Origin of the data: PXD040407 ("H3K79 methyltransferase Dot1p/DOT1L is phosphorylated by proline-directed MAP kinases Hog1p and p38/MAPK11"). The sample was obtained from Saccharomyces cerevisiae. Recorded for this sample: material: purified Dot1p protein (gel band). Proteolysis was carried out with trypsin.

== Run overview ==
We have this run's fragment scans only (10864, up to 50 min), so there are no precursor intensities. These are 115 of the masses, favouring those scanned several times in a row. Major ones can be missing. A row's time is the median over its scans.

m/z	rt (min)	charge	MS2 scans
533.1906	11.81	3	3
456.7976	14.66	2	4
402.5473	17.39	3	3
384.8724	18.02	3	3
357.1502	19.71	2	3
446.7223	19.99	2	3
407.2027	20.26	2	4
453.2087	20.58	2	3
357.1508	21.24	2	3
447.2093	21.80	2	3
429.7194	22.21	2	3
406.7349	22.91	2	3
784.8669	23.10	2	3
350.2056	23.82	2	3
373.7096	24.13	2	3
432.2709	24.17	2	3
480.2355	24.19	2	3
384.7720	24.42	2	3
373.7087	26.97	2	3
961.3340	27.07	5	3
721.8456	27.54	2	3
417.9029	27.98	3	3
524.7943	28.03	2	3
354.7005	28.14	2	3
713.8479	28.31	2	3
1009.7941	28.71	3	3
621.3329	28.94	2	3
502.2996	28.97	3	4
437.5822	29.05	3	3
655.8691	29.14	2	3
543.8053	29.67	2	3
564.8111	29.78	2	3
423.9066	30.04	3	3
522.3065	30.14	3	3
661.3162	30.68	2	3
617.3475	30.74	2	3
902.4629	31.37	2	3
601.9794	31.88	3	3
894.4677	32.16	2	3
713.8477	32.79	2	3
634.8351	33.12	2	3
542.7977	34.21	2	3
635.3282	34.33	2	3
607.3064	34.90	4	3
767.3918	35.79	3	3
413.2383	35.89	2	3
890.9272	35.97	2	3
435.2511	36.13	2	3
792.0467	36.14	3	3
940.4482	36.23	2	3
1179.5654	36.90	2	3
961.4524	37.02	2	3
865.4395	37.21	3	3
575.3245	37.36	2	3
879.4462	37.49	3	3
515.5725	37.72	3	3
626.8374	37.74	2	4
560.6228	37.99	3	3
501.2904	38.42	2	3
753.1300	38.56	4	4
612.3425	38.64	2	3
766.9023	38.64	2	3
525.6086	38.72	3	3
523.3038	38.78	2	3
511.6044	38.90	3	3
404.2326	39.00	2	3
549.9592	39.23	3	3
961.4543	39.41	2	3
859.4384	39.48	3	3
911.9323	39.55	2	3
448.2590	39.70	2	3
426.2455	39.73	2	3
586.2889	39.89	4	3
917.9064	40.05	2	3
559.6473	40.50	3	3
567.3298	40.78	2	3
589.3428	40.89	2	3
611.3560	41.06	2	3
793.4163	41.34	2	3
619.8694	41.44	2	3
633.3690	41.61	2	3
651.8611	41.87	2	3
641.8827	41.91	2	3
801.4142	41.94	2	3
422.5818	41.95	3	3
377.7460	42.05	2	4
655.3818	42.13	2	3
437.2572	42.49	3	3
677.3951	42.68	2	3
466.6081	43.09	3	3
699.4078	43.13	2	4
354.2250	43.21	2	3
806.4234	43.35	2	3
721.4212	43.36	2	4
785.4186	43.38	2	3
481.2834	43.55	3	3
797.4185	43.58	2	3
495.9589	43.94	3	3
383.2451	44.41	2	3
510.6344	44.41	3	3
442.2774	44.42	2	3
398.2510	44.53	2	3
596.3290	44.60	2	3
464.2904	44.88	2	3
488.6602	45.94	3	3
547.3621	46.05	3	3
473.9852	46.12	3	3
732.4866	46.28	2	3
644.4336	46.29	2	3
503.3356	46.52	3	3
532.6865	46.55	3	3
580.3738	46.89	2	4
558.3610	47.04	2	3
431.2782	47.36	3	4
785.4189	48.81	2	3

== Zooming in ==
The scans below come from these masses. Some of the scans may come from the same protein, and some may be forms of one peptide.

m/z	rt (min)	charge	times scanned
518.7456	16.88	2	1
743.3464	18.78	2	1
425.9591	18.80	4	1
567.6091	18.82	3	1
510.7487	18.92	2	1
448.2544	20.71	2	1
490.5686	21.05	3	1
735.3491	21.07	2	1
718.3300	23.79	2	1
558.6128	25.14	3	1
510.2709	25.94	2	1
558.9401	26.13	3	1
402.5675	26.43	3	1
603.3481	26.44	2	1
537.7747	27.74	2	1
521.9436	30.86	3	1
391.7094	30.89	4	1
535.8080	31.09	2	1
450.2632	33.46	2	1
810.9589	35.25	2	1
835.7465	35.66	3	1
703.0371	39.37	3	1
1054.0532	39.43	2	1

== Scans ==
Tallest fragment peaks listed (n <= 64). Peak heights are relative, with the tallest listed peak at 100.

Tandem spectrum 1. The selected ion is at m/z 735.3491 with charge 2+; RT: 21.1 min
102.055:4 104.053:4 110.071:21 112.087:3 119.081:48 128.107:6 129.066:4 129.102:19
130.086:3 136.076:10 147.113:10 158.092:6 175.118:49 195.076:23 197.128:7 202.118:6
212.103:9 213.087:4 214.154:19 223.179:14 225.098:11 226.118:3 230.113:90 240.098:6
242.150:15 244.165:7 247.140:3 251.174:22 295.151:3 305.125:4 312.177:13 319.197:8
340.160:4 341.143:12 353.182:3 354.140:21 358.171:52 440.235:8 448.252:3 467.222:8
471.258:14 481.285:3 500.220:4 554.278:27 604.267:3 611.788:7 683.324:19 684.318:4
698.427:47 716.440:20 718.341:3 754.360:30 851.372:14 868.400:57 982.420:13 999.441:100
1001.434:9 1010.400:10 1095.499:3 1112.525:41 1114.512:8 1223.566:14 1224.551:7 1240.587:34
Fragment ions: y1 175.12, y2 312.18, y3 440.24, y4 554.28, y5 683.32, y6 754.36, y7 868.40, y8 999.44, y8++ 500.22, y9 1112.53, y10 1240.59, b2 230.11, b3 358.17, b4 471.26, y1-NH3 158.09, y2-NH3 295.15, y7-NH3 851.37, y8-NH3 982.42, y9-NH3 1095.50, y10-NH3 1223.57, y10-H2O++ 611.79, b2-H2O 212.10, b2-NH3 213.09, b3-H2O 340.16, b3-NH3 341.14, a2 202.12, int QI-CO 214.15, int QI 242.15, immonium E 102.06, immonium M 104.05, immonium H 110.07, immonium R-NH3 112.09
Possible sequences:
  TQQIMNAENQHR	99%

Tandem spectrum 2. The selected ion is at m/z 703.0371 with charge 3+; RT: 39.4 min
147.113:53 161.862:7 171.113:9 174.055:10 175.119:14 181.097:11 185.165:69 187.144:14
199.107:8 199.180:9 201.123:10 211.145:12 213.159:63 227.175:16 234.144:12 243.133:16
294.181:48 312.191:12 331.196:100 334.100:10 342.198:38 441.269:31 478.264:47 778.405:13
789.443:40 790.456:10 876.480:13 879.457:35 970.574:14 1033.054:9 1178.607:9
Fragment ions: y1 147.11, y2 234.14, y3 331.20, y4 478.26, y7 789.44, y8 876.48, b2 213.16, b3 342.20, b4 441.27, a2 185.17, int PT-CO 171.11, int PT-H2O 181.10, int PT 199.11, int LE 243.13, int PTI-H2O 294.18, int PTI 312.19
Possible sequences:
  VLEVVETLM[+15.9949]NSSPTIFPSK	99%

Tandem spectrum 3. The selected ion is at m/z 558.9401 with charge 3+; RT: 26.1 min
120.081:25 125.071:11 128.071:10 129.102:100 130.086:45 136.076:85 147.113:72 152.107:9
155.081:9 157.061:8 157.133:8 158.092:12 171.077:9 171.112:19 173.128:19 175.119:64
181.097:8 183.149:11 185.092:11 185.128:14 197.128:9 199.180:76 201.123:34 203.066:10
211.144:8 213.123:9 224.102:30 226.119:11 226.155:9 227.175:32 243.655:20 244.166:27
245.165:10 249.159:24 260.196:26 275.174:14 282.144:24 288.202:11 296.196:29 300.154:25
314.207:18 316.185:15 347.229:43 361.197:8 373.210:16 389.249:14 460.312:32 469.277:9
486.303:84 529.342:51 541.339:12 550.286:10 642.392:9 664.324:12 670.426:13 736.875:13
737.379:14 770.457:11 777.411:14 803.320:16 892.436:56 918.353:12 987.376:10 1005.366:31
Fragment ions: y1 175.12, y2 288.20, y3 389.25, y4 486.30, y4++ 243.66, y6 670.43, y14++ 736.88, b2 203.07, b8 803.32, y1-NH3 158.09, y4-NH3 469.28, b10-H2O 987.38, y14++ M+1 737.38
Possible sequences:
  SN[+0.9840]GANRDSSDLAPTLR	90%

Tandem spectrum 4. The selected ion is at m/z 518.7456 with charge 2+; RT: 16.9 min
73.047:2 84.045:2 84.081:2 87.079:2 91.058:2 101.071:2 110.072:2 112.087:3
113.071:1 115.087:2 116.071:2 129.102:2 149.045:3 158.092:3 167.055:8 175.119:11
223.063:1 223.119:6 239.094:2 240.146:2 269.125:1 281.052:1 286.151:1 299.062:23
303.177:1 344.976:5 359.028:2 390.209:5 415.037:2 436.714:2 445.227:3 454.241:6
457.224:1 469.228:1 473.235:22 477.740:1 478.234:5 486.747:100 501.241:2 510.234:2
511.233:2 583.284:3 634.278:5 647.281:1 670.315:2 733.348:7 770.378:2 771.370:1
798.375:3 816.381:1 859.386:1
Fragment ions: y1 175.12, y2 303.18, y3 390.21, y5 634.28, y6 733.35, y7++ 445.23, b5 647.28, y1-NH3 158.09, y2-NH3 286.15, y4-H2O 501.24, y7-NH3++ 436.71, b2-CH4SO 240.15, b4-CH4SO 454.24, b5-CH4SO 583.28, b6-CH4SO 670.32, b7-CH4SO 798.38, precursor-CH4SO++ 486.75, precursor-NH3++ 510.23, immonium E-H2O 84.05, immonium Q 101.07, immonium R-NH3 112.09
Possible sequences:
  M[+15.9949]RVDESQR	99%

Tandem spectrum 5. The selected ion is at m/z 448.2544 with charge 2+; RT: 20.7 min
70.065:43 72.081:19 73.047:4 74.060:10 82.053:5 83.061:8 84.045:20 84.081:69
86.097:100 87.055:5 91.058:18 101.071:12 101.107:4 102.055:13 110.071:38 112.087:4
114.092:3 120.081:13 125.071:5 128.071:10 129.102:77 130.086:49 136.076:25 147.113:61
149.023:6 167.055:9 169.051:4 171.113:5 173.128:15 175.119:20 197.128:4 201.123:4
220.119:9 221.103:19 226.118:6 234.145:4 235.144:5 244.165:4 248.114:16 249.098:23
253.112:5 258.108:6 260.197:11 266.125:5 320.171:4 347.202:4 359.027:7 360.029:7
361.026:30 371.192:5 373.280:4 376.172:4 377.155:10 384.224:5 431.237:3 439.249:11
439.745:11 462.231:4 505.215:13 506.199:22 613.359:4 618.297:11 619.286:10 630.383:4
Fragment ions: y1 147.11, y2 260.20, y3 373.28, y5 630.38, y6++ 384.22, b2 266.13, y1-H2O 129.10, y1-NH3 130.09, y5-NH3 613.36, b2-H2O 248.11, b2-NH3 249.10, b3-H2O 376.17, b3-NH3 377.16, b4-H2O 505.22, b4-NH3 506.20, b4-H2O++ 253.11, b5-H2O 618.30, b5-NH3 619.29, a1 101.07, precursor-H2O++ 439.25, int QE 258.11, int QEL 371.19, immonium E-H2O 84.05, immonium K-NH3 84.08, immonium L/I 86.10, immonium K 101.11, immonium E 102.06, immonium H 110.07
Possible sequences:
  QHQELLK	90%

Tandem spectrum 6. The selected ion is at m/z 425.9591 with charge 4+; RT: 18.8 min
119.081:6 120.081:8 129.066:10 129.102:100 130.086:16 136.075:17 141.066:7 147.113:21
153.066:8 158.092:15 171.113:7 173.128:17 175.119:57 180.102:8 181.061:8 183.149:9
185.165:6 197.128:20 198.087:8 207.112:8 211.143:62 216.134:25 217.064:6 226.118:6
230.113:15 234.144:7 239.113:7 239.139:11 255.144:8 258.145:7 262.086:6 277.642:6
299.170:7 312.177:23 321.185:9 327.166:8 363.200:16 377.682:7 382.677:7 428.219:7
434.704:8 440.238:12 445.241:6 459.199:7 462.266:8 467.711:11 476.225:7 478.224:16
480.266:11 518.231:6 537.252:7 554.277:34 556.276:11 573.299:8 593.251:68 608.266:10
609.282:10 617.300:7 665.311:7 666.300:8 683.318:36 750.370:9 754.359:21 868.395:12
Compared with scan 1, the neutral mass is about 231.12 Da heavier. Shared peaks include scan 1's y1, y2, y3, y4, y5, y6 and y7.
Fragment ions: y1 175.12, y2 312.18, y3 440.24, y4 554.28, y4++ 277.64, y5 683.32, y6 754.36, y6++ 377.68, y7 868.40, y7++ 434.70, b2 216.13, b4 445.24, b5 573.30, y1-NH3 158.09, y4-NH3 537.25, y5-H2O 665.31, y5-NH3 666.30, b3-H2O 299.17, b5-NH3 556.28
Possible sequences:
  SKTQQIM[+15.9949]NAENQHR	98%

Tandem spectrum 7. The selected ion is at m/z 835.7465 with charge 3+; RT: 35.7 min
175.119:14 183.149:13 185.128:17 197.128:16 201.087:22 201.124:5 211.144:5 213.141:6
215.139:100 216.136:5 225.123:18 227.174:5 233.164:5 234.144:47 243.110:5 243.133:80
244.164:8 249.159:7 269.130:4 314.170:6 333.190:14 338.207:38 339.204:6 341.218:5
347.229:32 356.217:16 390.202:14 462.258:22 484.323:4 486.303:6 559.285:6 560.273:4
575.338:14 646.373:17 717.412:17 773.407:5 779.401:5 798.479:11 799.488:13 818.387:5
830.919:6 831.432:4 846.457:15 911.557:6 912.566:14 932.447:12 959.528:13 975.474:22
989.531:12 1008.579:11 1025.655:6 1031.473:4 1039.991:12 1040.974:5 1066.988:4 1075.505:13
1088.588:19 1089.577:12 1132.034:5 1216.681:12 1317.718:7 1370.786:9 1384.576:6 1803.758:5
Fragment ions: y2 234.14, y3 347.23, y4 462.26, y5 575.34, y6 646.37, y7 717.41, y8 846.46, y9 959.53, y10 1088.59, y11 1216.68, y12 1317.72, y14++ 773.41, y15++ 830.92, y18++ 975.47, y19++ 1039.99, y20++ 1075.51, y21++ 1132.03, b2 243.13, b3 356.22, y2-H2O 216.14, y19-NH3++ 1031.47, y20-NH3++ 1066.99, b2-H2O 225.12, b3-H2O 338.21, a2 215.14, int LA 185.13, int AE 201.09, int IS 201.12, int LL 227.17, int LAE 314.17
Possible sequences:
  ELLAESSDDNNTKELEAALDISK	99%

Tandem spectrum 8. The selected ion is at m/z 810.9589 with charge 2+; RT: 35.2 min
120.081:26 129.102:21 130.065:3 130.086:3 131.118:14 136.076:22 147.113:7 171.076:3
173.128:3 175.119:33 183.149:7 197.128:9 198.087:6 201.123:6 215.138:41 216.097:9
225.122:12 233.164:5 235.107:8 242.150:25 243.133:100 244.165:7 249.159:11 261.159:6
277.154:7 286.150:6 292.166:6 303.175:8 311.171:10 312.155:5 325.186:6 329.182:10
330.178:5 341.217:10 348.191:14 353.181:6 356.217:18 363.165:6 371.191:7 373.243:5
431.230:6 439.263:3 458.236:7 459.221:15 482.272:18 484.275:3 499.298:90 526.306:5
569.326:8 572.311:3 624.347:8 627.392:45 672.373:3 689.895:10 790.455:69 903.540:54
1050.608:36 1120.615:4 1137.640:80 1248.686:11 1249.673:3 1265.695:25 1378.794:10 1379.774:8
Fragment ions: y1 175.12, y2 303.18, y4 499.30, y5 627.39, y6 790.46, y7 903.54, y8 1050.61, y9 1137.64, y9++ 569.33, y10 1265.70, y11++ 689.90, b2 243.13, b3 356.22, b4 484.28, y2-NH3 286.15, y4-NH3 482.27, y9-NH3 1120.62, y10-H2O++ 624.35, b2-H2O 225.12, a2 215.14, int PV 197.13, int QS-H2O 198.09, int QS 216.10, int FL-CO 233.16, int SF 235.11, int LQ 242.15, int LY-CO 249.16, int FL 261.16, int LY 277.15, int YK 292.17, int LQS-H2O 311.17, int PVQ 325.19, int LQS 329.18, int SFL-H2O 330.18, int SFL 348.19, int ELQ-H2O 353.18, int QSF 363.17, int ELQ 371.19, immonium F 120.08, immonium Y 136.08
Possible sequences:
  LELQSFLYKPVQR	99%

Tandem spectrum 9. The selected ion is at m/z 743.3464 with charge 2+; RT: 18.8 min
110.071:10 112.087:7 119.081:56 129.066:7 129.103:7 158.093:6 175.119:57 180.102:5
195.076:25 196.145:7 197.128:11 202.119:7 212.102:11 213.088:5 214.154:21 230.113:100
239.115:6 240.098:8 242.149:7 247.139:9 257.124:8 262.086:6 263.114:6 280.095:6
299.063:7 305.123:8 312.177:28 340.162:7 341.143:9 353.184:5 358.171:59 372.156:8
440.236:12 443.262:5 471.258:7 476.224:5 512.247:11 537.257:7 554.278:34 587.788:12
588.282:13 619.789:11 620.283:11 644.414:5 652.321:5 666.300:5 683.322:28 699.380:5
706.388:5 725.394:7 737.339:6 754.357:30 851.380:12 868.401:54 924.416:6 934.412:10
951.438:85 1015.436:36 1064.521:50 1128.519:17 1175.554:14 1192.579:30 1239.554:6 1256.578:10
Compared with scan 1, this peptide measures about 15.99 Da heavier. The peaks in common include that scan's b4, y1, y2, y3, y4, y5, y6 and y7. Moved by the same mass: scan 1's y8 to 1015.44, y9 to 1128.52, y10 to 1256.58.
Fragment ions: y1 175.12, y2 312.18, y3 440.24, y4 554.28, y5 683.32, y6 754.36, y7 868.40, y8 1015.44, y9 1128.52, y10 1256.58, b2 230.11, b3 358.17, b4 471.26, y1-NH3 158.09, y4-NH3 537.26, y5-NH3 666.30, y7-NH3 851.38, y8-CH4SO 951.44, y9-CH4SO 1064.52, y10-CH4SO 1192.58, y10-NH3 1239.55, y10-H2O++ 619.79, y10-NH3++ 620.28, b2-H2O 212.10, b2-NH3 213.09, b3-H2O 340.16, b3-NH3 341.14, a2 202.12, a4 443.26, int QI-CO 214.15, int QI 242.15, int QQ 257.12, int M[+15.9949]N 262.09, immonium H 110.07, immonium R-NH3 112.09
Possible sequences:
  TQQIM[+15.9949]NAENQHR	99%

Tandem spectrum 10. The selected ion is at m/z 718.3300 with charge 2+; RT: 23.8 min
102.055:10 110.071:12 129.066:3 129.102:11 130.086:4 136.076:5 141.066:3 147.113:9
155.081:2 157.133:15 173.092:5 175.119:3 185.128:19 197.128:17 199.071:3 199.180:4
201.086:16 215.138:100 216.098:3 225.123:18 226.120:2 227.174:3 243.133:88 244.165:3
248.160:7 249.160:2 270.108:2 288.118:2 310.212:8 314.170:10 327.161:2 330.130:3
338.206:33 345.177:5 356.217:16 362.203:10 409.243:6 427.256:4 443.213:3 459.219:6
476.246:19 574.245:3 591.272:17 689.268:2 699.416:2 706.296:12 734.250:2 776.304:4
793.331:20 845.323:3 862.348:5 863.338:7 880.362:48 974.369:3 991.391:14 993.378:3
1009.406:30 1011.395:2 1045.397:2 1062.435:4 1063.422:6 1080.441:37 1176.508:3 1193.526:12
Compared with scan 7, this peptide measures about 1069.57 Da lighter. The peaks in common include that scan's b2 and b3. Moved by the same mass: that scan's y11 to 147.11 (y1 here).
Fragment ions: y1 147.11, y2 248.16, y3 362.20, y4 476.25, y5 591.27, y6 706.30, y7 793.33, y8 880.36, y9 1009.41, y10 1080.44, y11 1193.53, b2 243.13, b3 356.22, b4 427.26, y1-H2O 129.10, y1-NH3 130.09, y3-NH3 345.18, y4-NH3 459.22, y5-NH3 574.25, y6-NH3 689.27, y7-NH3 776.30, y8-H2O 862.35, y8-NH3 863.34, y9-H2O 991.39, y10-H2O 1062.44, y10-NH3 1063.42, y11-NH3 1176.51, b2-H2O 225.12, b3-H2O 338.21, b4-H2O 409.24, a1 102.06, a2 215.14, int LA-CO 157.13, int AE-CO 173.09, int LA 185.13, int LL-CO 199.18, int AE 201.09, int NT 216.10, int LL 227.17, int AES-H2O 270.11, int AES 288.12, int LAE 314.17
Possible sequences:
  ELLAESSDDNNTK	99%

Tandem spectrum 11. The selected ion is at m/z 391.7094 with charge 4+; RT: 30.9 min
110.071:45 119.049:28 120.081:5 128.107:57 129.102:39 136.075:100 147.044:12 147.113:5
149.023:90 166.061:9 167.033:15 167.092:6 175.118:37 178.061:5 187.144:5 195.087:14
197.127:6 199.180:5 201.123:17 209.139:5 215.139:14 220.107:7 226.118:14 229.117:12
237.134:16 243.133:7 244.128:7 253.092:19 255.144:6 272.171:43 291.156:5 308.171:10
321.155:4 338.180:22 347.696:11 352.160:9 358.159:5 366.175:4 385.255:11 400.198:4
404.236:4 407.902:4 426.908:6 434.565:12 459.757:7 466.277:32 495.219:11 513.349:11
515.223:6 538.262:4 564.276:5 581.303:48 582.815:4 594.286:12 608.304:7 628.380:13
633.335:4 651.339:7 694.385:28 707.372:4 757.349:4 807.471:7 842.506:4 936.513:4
Fragment ions: y1 175.12, y2 338.18, y3 466.28, y4 581.30, y4++ 291.16, y5 694.39, y5++ 347.70, y6 807.47, y6++ 404.24, y7 936.51, y9++ 582.82, y10++ 651.34, y10+++ 434.57, b3 400.20, b4 515.22, b6 757.35, y2-NH3 321.16, y4-NH3 564.28, y7-H2O++ 459.76, int DL-CO 201.12, int VH-CO 209.14, int LE-CO 215.14, int DL 229.12, int VH 237.13, int LE 243.13, int DK 244.13, int HD 253.09, int VHD 352.16, int DLE 358.16, int HDL 366.18, int HDLE 495.22, immonium H 110.07, immonium Y 136.08
Possible sequences:
  YVHDLEILDKYR	99%

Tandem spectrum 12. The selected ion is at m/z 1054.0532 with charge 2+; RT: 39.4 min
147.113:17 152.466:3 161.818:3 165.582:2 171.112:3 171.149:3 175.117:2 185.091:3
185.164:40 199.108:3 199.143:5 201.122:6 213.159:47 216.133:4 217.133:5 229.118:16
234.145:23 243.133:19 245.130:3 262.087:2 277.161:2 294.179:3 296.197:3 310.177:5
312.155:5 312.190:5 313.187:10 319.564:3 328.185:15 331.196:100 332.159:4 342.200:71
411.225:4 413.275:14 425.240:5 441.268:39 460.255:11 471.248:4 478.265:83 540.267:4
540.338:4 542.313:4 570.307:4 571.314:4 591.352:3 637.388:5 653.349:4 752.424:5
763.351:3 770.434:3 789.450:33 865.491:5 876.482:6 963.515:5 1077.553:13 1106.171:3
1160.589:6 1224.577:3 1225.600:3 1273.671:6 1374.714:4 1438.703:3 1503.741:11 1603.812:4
The same neutral mass as scan 2, at another charge and at about the same time. The peaks in common include that scan's b3, b4, y1, y2, y3, y4, y7 and y8.
Fragment ions: y1 147.11, y2 234.15, y3 331.20, y4 478.27, y5 591.35, y7 789.45, y8 876.48, y9 963.52, y10 1077.55, y11 1224.58, y13 1438.70, b2 213.16, b3 342.20, b4 441.27, b5 540.34, b7 770.43, y2-H2O 216.13, y3-H2O 313.19, y4-H2O 460.26, y11-CH4SO 1160.59, y12-CH4SO 1273.67, y13-CH4SO 1374.71, b7-H2O 752.42, b8-H2O 865.49, a2 185.16, a4 413.28, int PT-CO 171.11, int VV-CO 171.15, int SP 185.09, int PT 199.11, int VV 199.14, int EV-CO 201.12, int FP-CO 217.13, int EV 229.12, int LE 243.13, int FP 245.13, int M[+15.9949]N 262.09, int PTI-H2O 294.18, int EVV-H2O 310.18, int PTI 312.19, int EVV 328.19, int FPS 332.16
Possible sequences:
  VLEVVETLM[+15.9949]NSSPTIFPSK	99%

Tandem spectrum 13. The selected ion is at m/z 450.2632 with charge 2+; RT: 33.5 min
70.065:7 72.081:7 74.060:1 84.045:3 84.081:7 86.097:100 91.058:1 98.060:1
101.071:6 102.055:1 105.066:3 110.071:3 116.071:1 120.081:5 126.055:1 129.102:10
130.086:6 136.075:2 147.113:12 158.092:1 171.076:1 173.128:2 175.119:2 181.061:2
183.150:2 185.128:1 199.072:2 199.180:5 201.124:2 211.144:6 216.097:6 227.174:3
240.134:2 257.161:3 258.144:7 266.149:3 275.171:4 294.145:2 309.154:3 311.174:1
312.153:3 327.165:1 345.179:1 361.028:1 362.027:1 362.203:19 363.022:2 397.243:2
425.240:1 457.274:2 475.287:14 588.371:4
Fragment ions: y1 147.11, y2 275.17, y3 362.20, y4 475.29, y5 588.37, b2 199.07, b3 312.15, b4 425.24, y1-H2O 129.10, y1-NH3 130.09, y2-H2O 257.16, y2-NH3 258.14, y3-NH3 345.18, y4-H2O 457.27, b2-H2O 181.06, b3-H2O 294.15, a1 84.05, a2 171.08, a4 397.24, int SL-CO 173.13, int LL-CO 199.18, int SL 201.12, int SQ 216.10, int LL 227.17, immonium K-NH3 84.08, immonium L/I 86.10, immonium Q 101.07
Possible sequences:
  [-17.0265]-QSLLLSQK	99%

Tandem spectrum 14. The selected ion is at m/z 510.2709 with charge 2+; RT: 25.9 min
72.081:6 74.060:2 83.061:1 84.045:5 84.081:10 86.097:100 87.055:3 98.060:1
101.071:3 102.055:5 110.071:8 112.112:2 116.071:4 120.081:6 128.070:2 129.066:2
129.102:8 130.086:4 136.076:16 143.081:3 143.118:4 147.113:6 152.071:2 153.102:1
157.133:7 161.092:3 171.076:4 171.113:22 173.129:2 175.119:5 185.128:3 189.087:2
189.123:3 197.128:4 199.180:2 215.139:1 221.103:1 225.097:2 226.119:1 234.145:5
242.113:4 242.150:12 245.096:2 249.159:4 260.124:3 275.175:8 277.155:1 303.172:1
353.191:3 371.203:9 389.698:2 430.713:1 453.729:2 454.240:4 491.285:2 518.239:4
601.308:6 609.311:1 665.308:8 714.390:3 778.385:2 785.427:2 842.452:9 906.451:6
Fragment ions: y1 147.11, y2 234.15, y3 371.20, y4 518.24, y5 665.31, y6 778.39, y6++ 389.70, y8 906.45, y8++ 453.73, b2 171.11, b3 242.15, y1-H2O 129.10, y1-NH3 130.09, y3-H2O 353.19, y4-CH4SO 454.24, y5-CH4SO 601.31, y6-CH4SO 714.39, y7-CH4SO 785.43, y8-CH4SO 842.45, b2-H2O 153.10, a2 143.12, int GA-CO 101.07, int GA 129.07, int AL-CO 157.13, int AL 185.13, int HS 225.10, immonium K-NH3 84.08, immonium L/I 86.10, immonium H 110.07, immonium F 120.08
Possible sequences:
  IGALFM[+15.9949]HSK	99%

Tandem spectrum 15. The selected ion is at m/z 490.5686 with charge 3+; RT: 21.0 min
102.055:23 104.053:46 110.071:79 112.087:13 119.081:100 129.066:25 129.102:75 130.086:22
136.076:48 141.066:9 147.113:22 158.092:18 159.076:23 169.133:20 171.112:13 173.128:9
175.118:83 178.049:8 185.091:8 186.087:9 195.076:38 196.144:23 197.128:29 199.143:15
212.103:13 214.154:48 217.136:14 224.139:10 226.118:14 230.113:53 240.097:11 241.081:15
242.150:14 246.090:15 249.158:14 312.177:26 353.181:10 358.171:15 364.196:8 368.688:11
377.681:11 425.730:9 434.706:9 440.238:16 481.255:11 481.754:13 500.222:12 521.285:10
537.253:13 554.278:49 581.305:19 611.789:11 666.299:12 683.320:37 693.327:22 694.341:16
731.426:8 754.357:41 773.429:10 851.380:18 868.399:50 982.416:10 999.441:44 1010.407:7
Same neutral mass as scan 1, in a different charge state and at about the same time. The peaks in common include that scan's y2, y3, y4, y5, y6, y7, y8 and y8++.
Fragment ions: y1 175.12, y2 312.18, y3 440.24, y4 554.28, y5 683.32, y6 754.36, y6++ 377.68, y7 868.40, y7++ 434.71, y8 999.44, y8++ 500.22, b2 230.11, b3 358.17, y1-NH3 158.09, y4-NH3 537.25, y5-NH3 666.30, y7-NH3 851.38, y8-NH3 982.42, y10-H2O++ 611.79, b2-H2O 212.10, int NA 186.09, int QI-CO 214.15, int QI 242.15, int MN 246.09, immonium E 102.06, immonium M 104.05, immonium H 110.07, immonium R-NH3 112.09
Possible sequences:
  TQQIMNAENQHR	99%

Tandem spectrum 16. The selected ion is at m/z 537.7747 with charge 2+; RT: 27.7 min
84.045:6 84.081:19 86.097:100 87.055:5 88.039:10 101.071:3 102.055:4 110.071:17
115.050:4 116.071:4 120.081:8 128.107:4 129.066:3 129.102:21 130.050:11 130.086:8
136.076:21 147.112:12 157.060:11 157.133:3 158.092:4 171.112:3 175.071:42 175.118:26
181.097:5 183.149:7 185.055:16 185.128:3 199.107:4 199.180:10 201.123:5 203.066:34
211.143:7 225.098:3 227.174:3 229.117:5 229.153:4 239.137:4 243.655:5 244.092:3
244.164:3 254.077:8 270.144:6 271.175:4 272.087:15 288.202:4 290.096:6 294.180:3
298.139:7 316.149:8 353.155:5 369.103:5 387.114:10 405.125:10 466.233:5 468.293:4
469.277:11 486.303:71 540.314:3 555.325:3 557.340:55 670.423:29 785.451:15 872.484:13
Against scan 3, the neutral mass is about 600.26 Da lighter. Recurring here: scan 3's y1, y2, y4 and y6.
Fragment ions: y1 175.12, y2 288.20, y4 486.30, y5 557.34, y6 670.42, y7 785.45, y8 872.48, b2 203.07, b3 290.10, b4 405.13, y1-NH3 158.09, y2-NH3 271.18, y4-H2O 468.29, y4-NH3 469.28, y5-NH3 540.31, b2-H2O 185.06, b3-H2O 272.09, b4-H2O 387.11, a1 88.04, a2 175.07, int LA-CO 157.13, int PT-CO 171.11, int PT-H2O 181.10, int LA 185.13, int PT 199.11, int DL-CO 201.12, int DL 229.12, int APT 270.14, int SDL-H2O 298.14, int SDL 316.15, immonium L/I 86.10
Possible sequences:
  DSSDLAPTLR	99%

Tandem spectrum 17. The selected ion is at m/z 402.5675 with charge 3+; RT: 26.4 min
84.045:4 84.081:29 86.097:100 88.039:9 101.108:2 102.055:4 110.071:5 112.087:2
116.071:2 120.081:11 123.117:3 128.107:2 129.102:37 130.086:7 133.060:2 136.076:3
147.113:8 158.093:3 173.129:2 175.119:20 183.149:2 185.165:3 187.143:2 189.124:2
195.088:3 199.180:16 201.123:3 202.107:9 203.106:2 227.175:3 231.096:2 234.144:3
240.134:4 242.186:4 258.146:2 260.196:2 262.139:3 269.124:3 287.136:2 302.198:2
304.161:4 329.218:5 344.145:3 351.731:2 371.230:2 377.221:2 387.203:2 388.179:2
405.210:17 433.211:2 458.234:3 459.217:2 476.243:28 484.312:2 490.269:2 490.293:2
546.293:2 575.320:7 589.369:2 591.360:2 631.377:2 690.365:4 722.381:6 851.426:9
Fragment ions: y1 175.12, y2 304.16, y3 405.21, y3++ 203.11, y4 476.24, y5 575.32, y6 722.38, y7 851.43, y8++ 490.27, b2 227.18, b4 484.31, b5 631.38, y1-NH3 158.09, y2-NH3 287.14, y3-H2O 387.20, y3-NH3 388.18, y4-H2O 458.23, y4-NH3 459.22, b4-NH3++ 234.14, a2 199.18, int TE 231.10, int KE-H2O 240.13, int IK 242.19, int KE 258.15, int IKE 371.23, immonium E-H2O 84.05, immonium K-NH3 84.08, immonium L/I 86.10, immonium K 101.11, immonium E 102.06, immonium R-NH3 112.09, immonium F 120.08
Possible sequences:
  IIKEFVATER	99%

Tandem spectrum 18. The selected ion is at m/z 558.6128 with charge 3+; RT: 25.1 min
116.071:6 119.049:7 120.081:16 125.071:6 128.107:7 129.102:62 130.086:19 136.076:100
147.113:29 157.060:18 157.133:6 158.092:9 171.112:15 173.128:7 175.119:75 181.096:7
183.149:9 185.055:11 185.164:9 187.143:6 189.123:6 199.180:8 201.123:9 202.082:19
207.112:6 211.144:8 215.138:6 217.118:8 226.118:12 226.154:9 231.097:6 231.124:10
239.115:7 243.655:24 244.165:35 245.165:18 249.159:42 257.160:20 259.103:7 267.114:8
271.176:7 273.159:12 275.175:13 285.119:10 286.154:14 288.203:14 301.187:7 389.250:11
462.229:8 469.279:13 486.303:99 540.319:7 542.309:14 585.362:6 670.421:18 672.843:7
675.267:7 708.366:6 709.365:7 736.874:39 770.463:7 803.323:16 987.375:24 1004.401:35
Compared with scan 3, the neutral mass is about 0.98 Da lighter. Recurring here: scan 3's y1, y2, y3, y4, y4++, y6 and y14++. Shifted by that mass: that scan's b2 to 202.08.
Fragment ions: y1 175.12, y2 288.20, y3 389.25, y4 486.30, y4++ 243.66, y6 670.42, y12++ 672.84, y13++ 708.37, y14++ 736.87, b2 202.08, b3 259.10, b10 1004.40, y1-NH3 158.09, y2-NH3 271.18, y4-NH3 469.28, b2-NH3 185.06, b10-NH3 987.38
Possible sequences:
  SNGANRDSSDLAPTLR	99%

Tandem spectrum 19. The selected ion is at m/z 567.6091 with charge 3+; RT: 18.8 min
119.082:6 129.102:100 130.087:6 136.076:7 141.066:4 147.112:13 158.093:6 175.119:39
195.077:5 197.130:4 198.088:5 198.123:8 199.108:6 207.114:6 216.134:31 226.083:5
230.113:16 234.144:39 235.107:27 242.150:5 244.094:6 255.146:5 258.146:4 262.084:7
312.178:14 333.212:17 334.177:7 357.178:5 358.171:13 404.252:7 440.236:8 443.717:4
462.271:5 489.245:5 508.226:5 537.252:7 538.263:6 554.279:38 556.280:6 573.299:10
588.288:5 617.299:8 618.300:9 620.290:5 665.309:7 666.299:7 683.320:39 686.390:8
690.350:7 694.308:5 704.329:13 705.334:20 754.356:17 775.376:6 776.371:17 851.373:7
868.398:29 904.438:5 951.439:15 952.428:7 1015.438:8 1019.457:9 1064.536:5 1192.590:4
The same neutral mass as scan 6, in a different charge state and at about the same time. Recurring here: scan 6's b5, y1, y2, y3, y4, y5, y6 and y7.
Fragment ions: y1 175.12, y2 312.18, y3 440.24, y4 554.28, y5 683.32, y6 754.36, y7 868.40, y8 1015.44, y8++ 508.23, b2 216.13, b5 573.30, b6 686.39, y1-NH3 158.09, y4-NH3 537.25, y5-H2O 665.31, y5-NH3 666.30, y7-NH3 851.37, y8-CH4SO 951.44, b2-H2O 198.12, b2-NH3 199.11, int TQQ 358.17
Possible sequences:
  SKTQQIM[+15.9949]NAENQHR	98%

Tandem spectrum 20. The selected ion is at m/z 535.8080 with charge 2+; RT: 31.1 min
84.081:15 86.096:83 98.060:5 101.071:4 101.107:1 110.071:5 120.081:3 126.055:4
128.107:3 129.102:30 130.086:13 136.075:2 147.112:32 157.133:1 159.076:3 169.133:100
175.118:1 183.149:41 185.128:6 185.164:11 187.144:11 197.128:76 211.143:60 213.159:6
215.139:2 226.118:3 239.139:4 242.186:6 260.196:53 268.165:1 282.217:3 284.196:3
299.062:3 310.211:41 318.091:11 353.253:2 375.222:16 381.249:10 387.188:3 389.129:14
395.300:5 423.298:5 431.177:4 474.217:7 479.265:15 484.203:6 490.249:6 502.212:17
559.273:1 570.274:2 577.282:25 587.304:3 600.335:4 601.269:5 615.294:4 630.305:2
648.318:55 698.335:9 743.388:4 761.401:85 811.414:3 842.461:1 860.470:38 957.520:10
Fragment ions: y1 147.11, y2 260.20, y3 375.22, y4 490.25, y5 577.28, y6 648.32, y7 761.40, y8 860.47, y9 957.52, y9++ 479.27, b2 211.14, b3 310.21, b4 423.30, b8 811.41, y1-H2O 129.10, y1-NH3 130.09, y2-H2O 242.19, y5-H2O 559.27, y6-H2O 630.31, y7-H2O 743.39, y8-H2O 842.46, a2 183.15, a3 282.22, a4 395.30, int IA-CO 157.13, int AS 159.08, int PV-CO 169.13, int IA 185.13, int VI-CO 185.16, int PV 197.13, int VI 213.16, int VIA 284.20, int SDD 318.09, int PVIA 381.25, int IASD 387.19, int ASDD 389.13, int SDDL 431.18, immonium K-NH3 84.08, immonium L/I 86.10, immonium K 101.11
Possible sequences:
  LPVIASDDLK	99%

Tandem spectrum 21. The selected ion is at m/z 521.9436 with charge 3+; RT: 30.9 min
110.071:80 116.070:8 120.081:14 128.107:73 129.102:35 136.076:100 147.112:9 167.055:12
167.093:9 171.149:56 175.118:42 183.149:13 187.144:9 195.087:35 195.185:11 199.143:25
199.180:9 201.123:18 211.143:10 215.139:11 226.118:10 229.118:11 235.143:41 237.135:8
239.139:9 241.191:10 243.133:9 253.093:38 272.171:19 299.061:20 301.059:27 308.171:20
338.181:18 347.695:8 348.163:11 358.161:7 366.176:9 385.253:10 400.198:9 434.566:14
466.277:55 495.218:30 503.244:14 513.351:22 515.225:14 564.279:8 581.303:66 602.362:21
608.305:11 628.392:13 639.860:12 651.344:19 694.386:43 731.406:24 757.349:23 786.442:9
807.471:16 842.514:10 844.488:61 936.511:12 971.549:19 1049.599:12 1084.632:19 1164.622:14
The same neutral mass as scan 11, at another charge and at about the same time. The peaks in common include scan 11's y3, y4, y5, y5++, y6, y7, y10++ and y10+++.
Fragment ions: y1 175.12, y2 338.18, y3 466.28, y4 581.30, y5 694.39, y5++ 347.70, y6 807.47, y7 936.51, y8 1049.60, y9 1164.62, y10++ 651.34, y10+++ 434.57, b3 400.20, b4 515.23, b6 757.35, y4-NH3 564.28, a2 235.14, int DL-CO 201.12, int LE-CO 215.14, int DL 229.12, int VH 237.14, int LE 243.13, int HD 253.09, int DLE 358.16, int HDL 366.18, int HDLE 495.22, immonium H 110.07, immonium Y 136.08
Possible sequences:
  YVHDLEILDKYR	99%
Another precursor seems to contribute: IIDHLETIDKIPR/3 at m/z 521.63, with y2 272.17, y3 385.25, y4 513.35, y8 971.55, y9 1084.63

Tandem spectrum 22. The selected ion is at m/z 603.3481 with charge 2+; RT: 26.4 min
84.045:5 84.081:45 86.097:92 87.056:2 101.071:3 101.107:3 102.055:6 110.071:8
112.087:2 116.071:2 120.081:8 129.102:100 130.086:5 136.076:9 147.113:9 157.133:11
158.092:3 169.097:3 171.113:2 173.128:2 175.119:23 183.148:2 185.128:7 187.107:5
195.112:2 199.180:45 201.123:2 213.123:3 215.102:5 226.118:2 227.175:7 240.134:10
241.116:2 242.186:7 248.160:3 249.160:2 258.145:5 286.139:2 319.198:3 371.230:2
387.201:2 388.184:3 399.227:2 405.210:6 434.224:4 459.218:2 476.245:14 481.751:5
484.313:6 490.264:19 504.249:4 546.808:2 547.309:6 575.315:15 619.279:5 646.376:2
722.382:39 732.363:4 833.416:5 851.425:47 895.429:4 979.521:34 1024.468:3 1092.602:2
Same neutral mass as scan 17, at another charge and at about the same time. The peaks in common include that scan's b4, y1, y3, y4, y5, y6, y7 and y8++.
Fragment ions: y1 175.12, y3 405.21, y4 476.25, y5 575.32, y6 722.38, y7 851.43, y8 979.52, y8++ 490.26, y9 1092.60, y9++ 546.81, b2 227.18, b4 484.31, y1-NH3 158.09, y3-H2O 387.20, y3-NH3 388.18, y4-NH3 459.22, y7-H2O 833.42, y8-NH3++ 481.75, a2 199.18, int VA 171.11, int KE-H2O 240.13, int IK 242.19, int KE 258.15, int IKE 371.23, immonium E-H2O 84.05, immonium K-NH3 84.08, immonium L/I 86.10, immonium K 101.11, immonium E 102.06, immonium R-NH3 112.09, immonium F 120.08
Possible sequences:
  IIKEFVATER	99%

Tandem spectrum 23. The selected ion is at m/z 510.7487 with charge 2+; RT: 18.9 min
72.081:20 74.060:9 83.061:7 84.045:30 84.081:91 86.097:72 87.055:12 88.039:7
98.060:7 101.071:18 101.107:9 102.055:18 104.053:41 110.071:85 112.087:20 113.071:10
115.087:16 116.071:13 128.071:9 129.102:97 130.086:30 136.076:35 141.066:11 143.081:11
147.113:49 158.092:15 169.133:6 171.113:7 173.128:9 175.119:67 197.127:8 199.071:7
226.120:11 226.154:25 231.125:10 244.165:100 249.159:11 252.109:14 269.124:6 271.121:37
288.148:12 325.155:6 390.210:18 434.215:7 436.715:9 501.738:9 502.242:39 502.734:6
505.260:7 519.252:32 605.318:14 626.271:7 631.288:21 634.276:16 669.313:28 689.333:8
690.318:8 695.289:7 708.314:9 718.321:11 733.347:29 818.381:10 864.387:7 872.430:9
Against scan 4, the neutral mass is about 15.99 Da lighter. The peaks in common include scan 4's y1, y3, y5 and y6. Moved by the same mass: scan 4's b5 to 631.29.
Fragment ions: y1 175.12, y3 390.21, y4 519.25, y5 634.28, y6 733.35, b2 288.15, b4 502.24, b5 631.29, b6 718.32, y1-NH3 158.09, y7-NH3 872.43, y7-NH3++ 436.72, b2-NH3 271.12, precursor-H2O++ 501.74, immonium V 72.08, immonium E-H2O 84.05, immonium D 88.04, immonium Q 101.07, immonium E 102.06, immonium M 104.05, immonium R-NH3 112.09
Possible sequences:
  MRVDESQR	99%

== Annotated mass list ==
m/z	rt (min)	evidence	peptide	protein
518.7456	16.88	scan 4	M[+15.9949]RVDESQR	CDC24
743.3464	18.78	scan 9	TQQIM[+15.9949]NAENQHR	CDC24
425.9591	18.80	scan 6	SKTQQIM[+15.9949]NAENQHR	CDC24
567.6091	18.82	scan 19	SKTQQIM[+15.9949]NAENQHR	CDC24
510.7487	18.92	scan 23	MRVDESQR	CDC24
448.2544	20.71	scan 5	QHQELLK	CDC24
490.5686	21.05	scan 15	TQQIMNAENQHR	CDC24
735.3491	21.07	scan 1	TQQIMNAENQHR	CDC24
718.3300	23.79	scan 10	ELLAESSDDNNTK	CDC24
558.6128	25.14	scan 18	SNGANRDSSDLAPTLR	CDC24
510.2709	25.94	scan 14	IGALFM[+15.9949]HSK	CDC24
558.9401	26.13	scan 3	SN[+0.9840]GANRDSSDLAPTLR	CDC24
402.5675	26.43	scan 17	IIKEFVATER	CDC24
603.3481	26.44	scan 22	IIKEFVATER	CDC24
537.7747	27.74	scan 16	DSSDLAPTLR	CDC24
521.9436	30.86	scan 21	YVHDLEILDKYR	CDC24
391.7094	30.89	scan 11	YVHDLEILDKYR	CDC24
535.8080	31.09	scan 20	LPVIASDDLK	CDC24
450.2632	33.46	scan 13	[-17.0265]-QSLLLSQK	CDC24 (or a close relative)
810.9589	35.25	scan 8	LELQSFLYKPVQR	CDC24
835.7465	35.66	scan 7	ELLAESSDDNNTKELEAALDISK	CDC24
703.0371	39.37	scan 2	VLEVVETLM[+15.9949]NSSPTIFPSK	CDC24
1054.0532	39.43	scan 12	VLEVVETLM[+15.9949]NSSPTIFPSK	CDC24

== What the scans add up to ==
- Scans 1, 2, 3, 4, 5, 6, 7, 8, 9, 10, 11, 12, 13, 14, 15, 16, 17, 18, 19, 20, 21, 22 and 23: 15 peptides of Cell division control protein 24 (CDC24, P11433). These scans cover residues 78-108, 184-193, 234-266, 282-291, 293-304, 352-360, 387-394, 401-413 and 423-445 of its 854 residues. 1 of the peptides could also come from a close relative.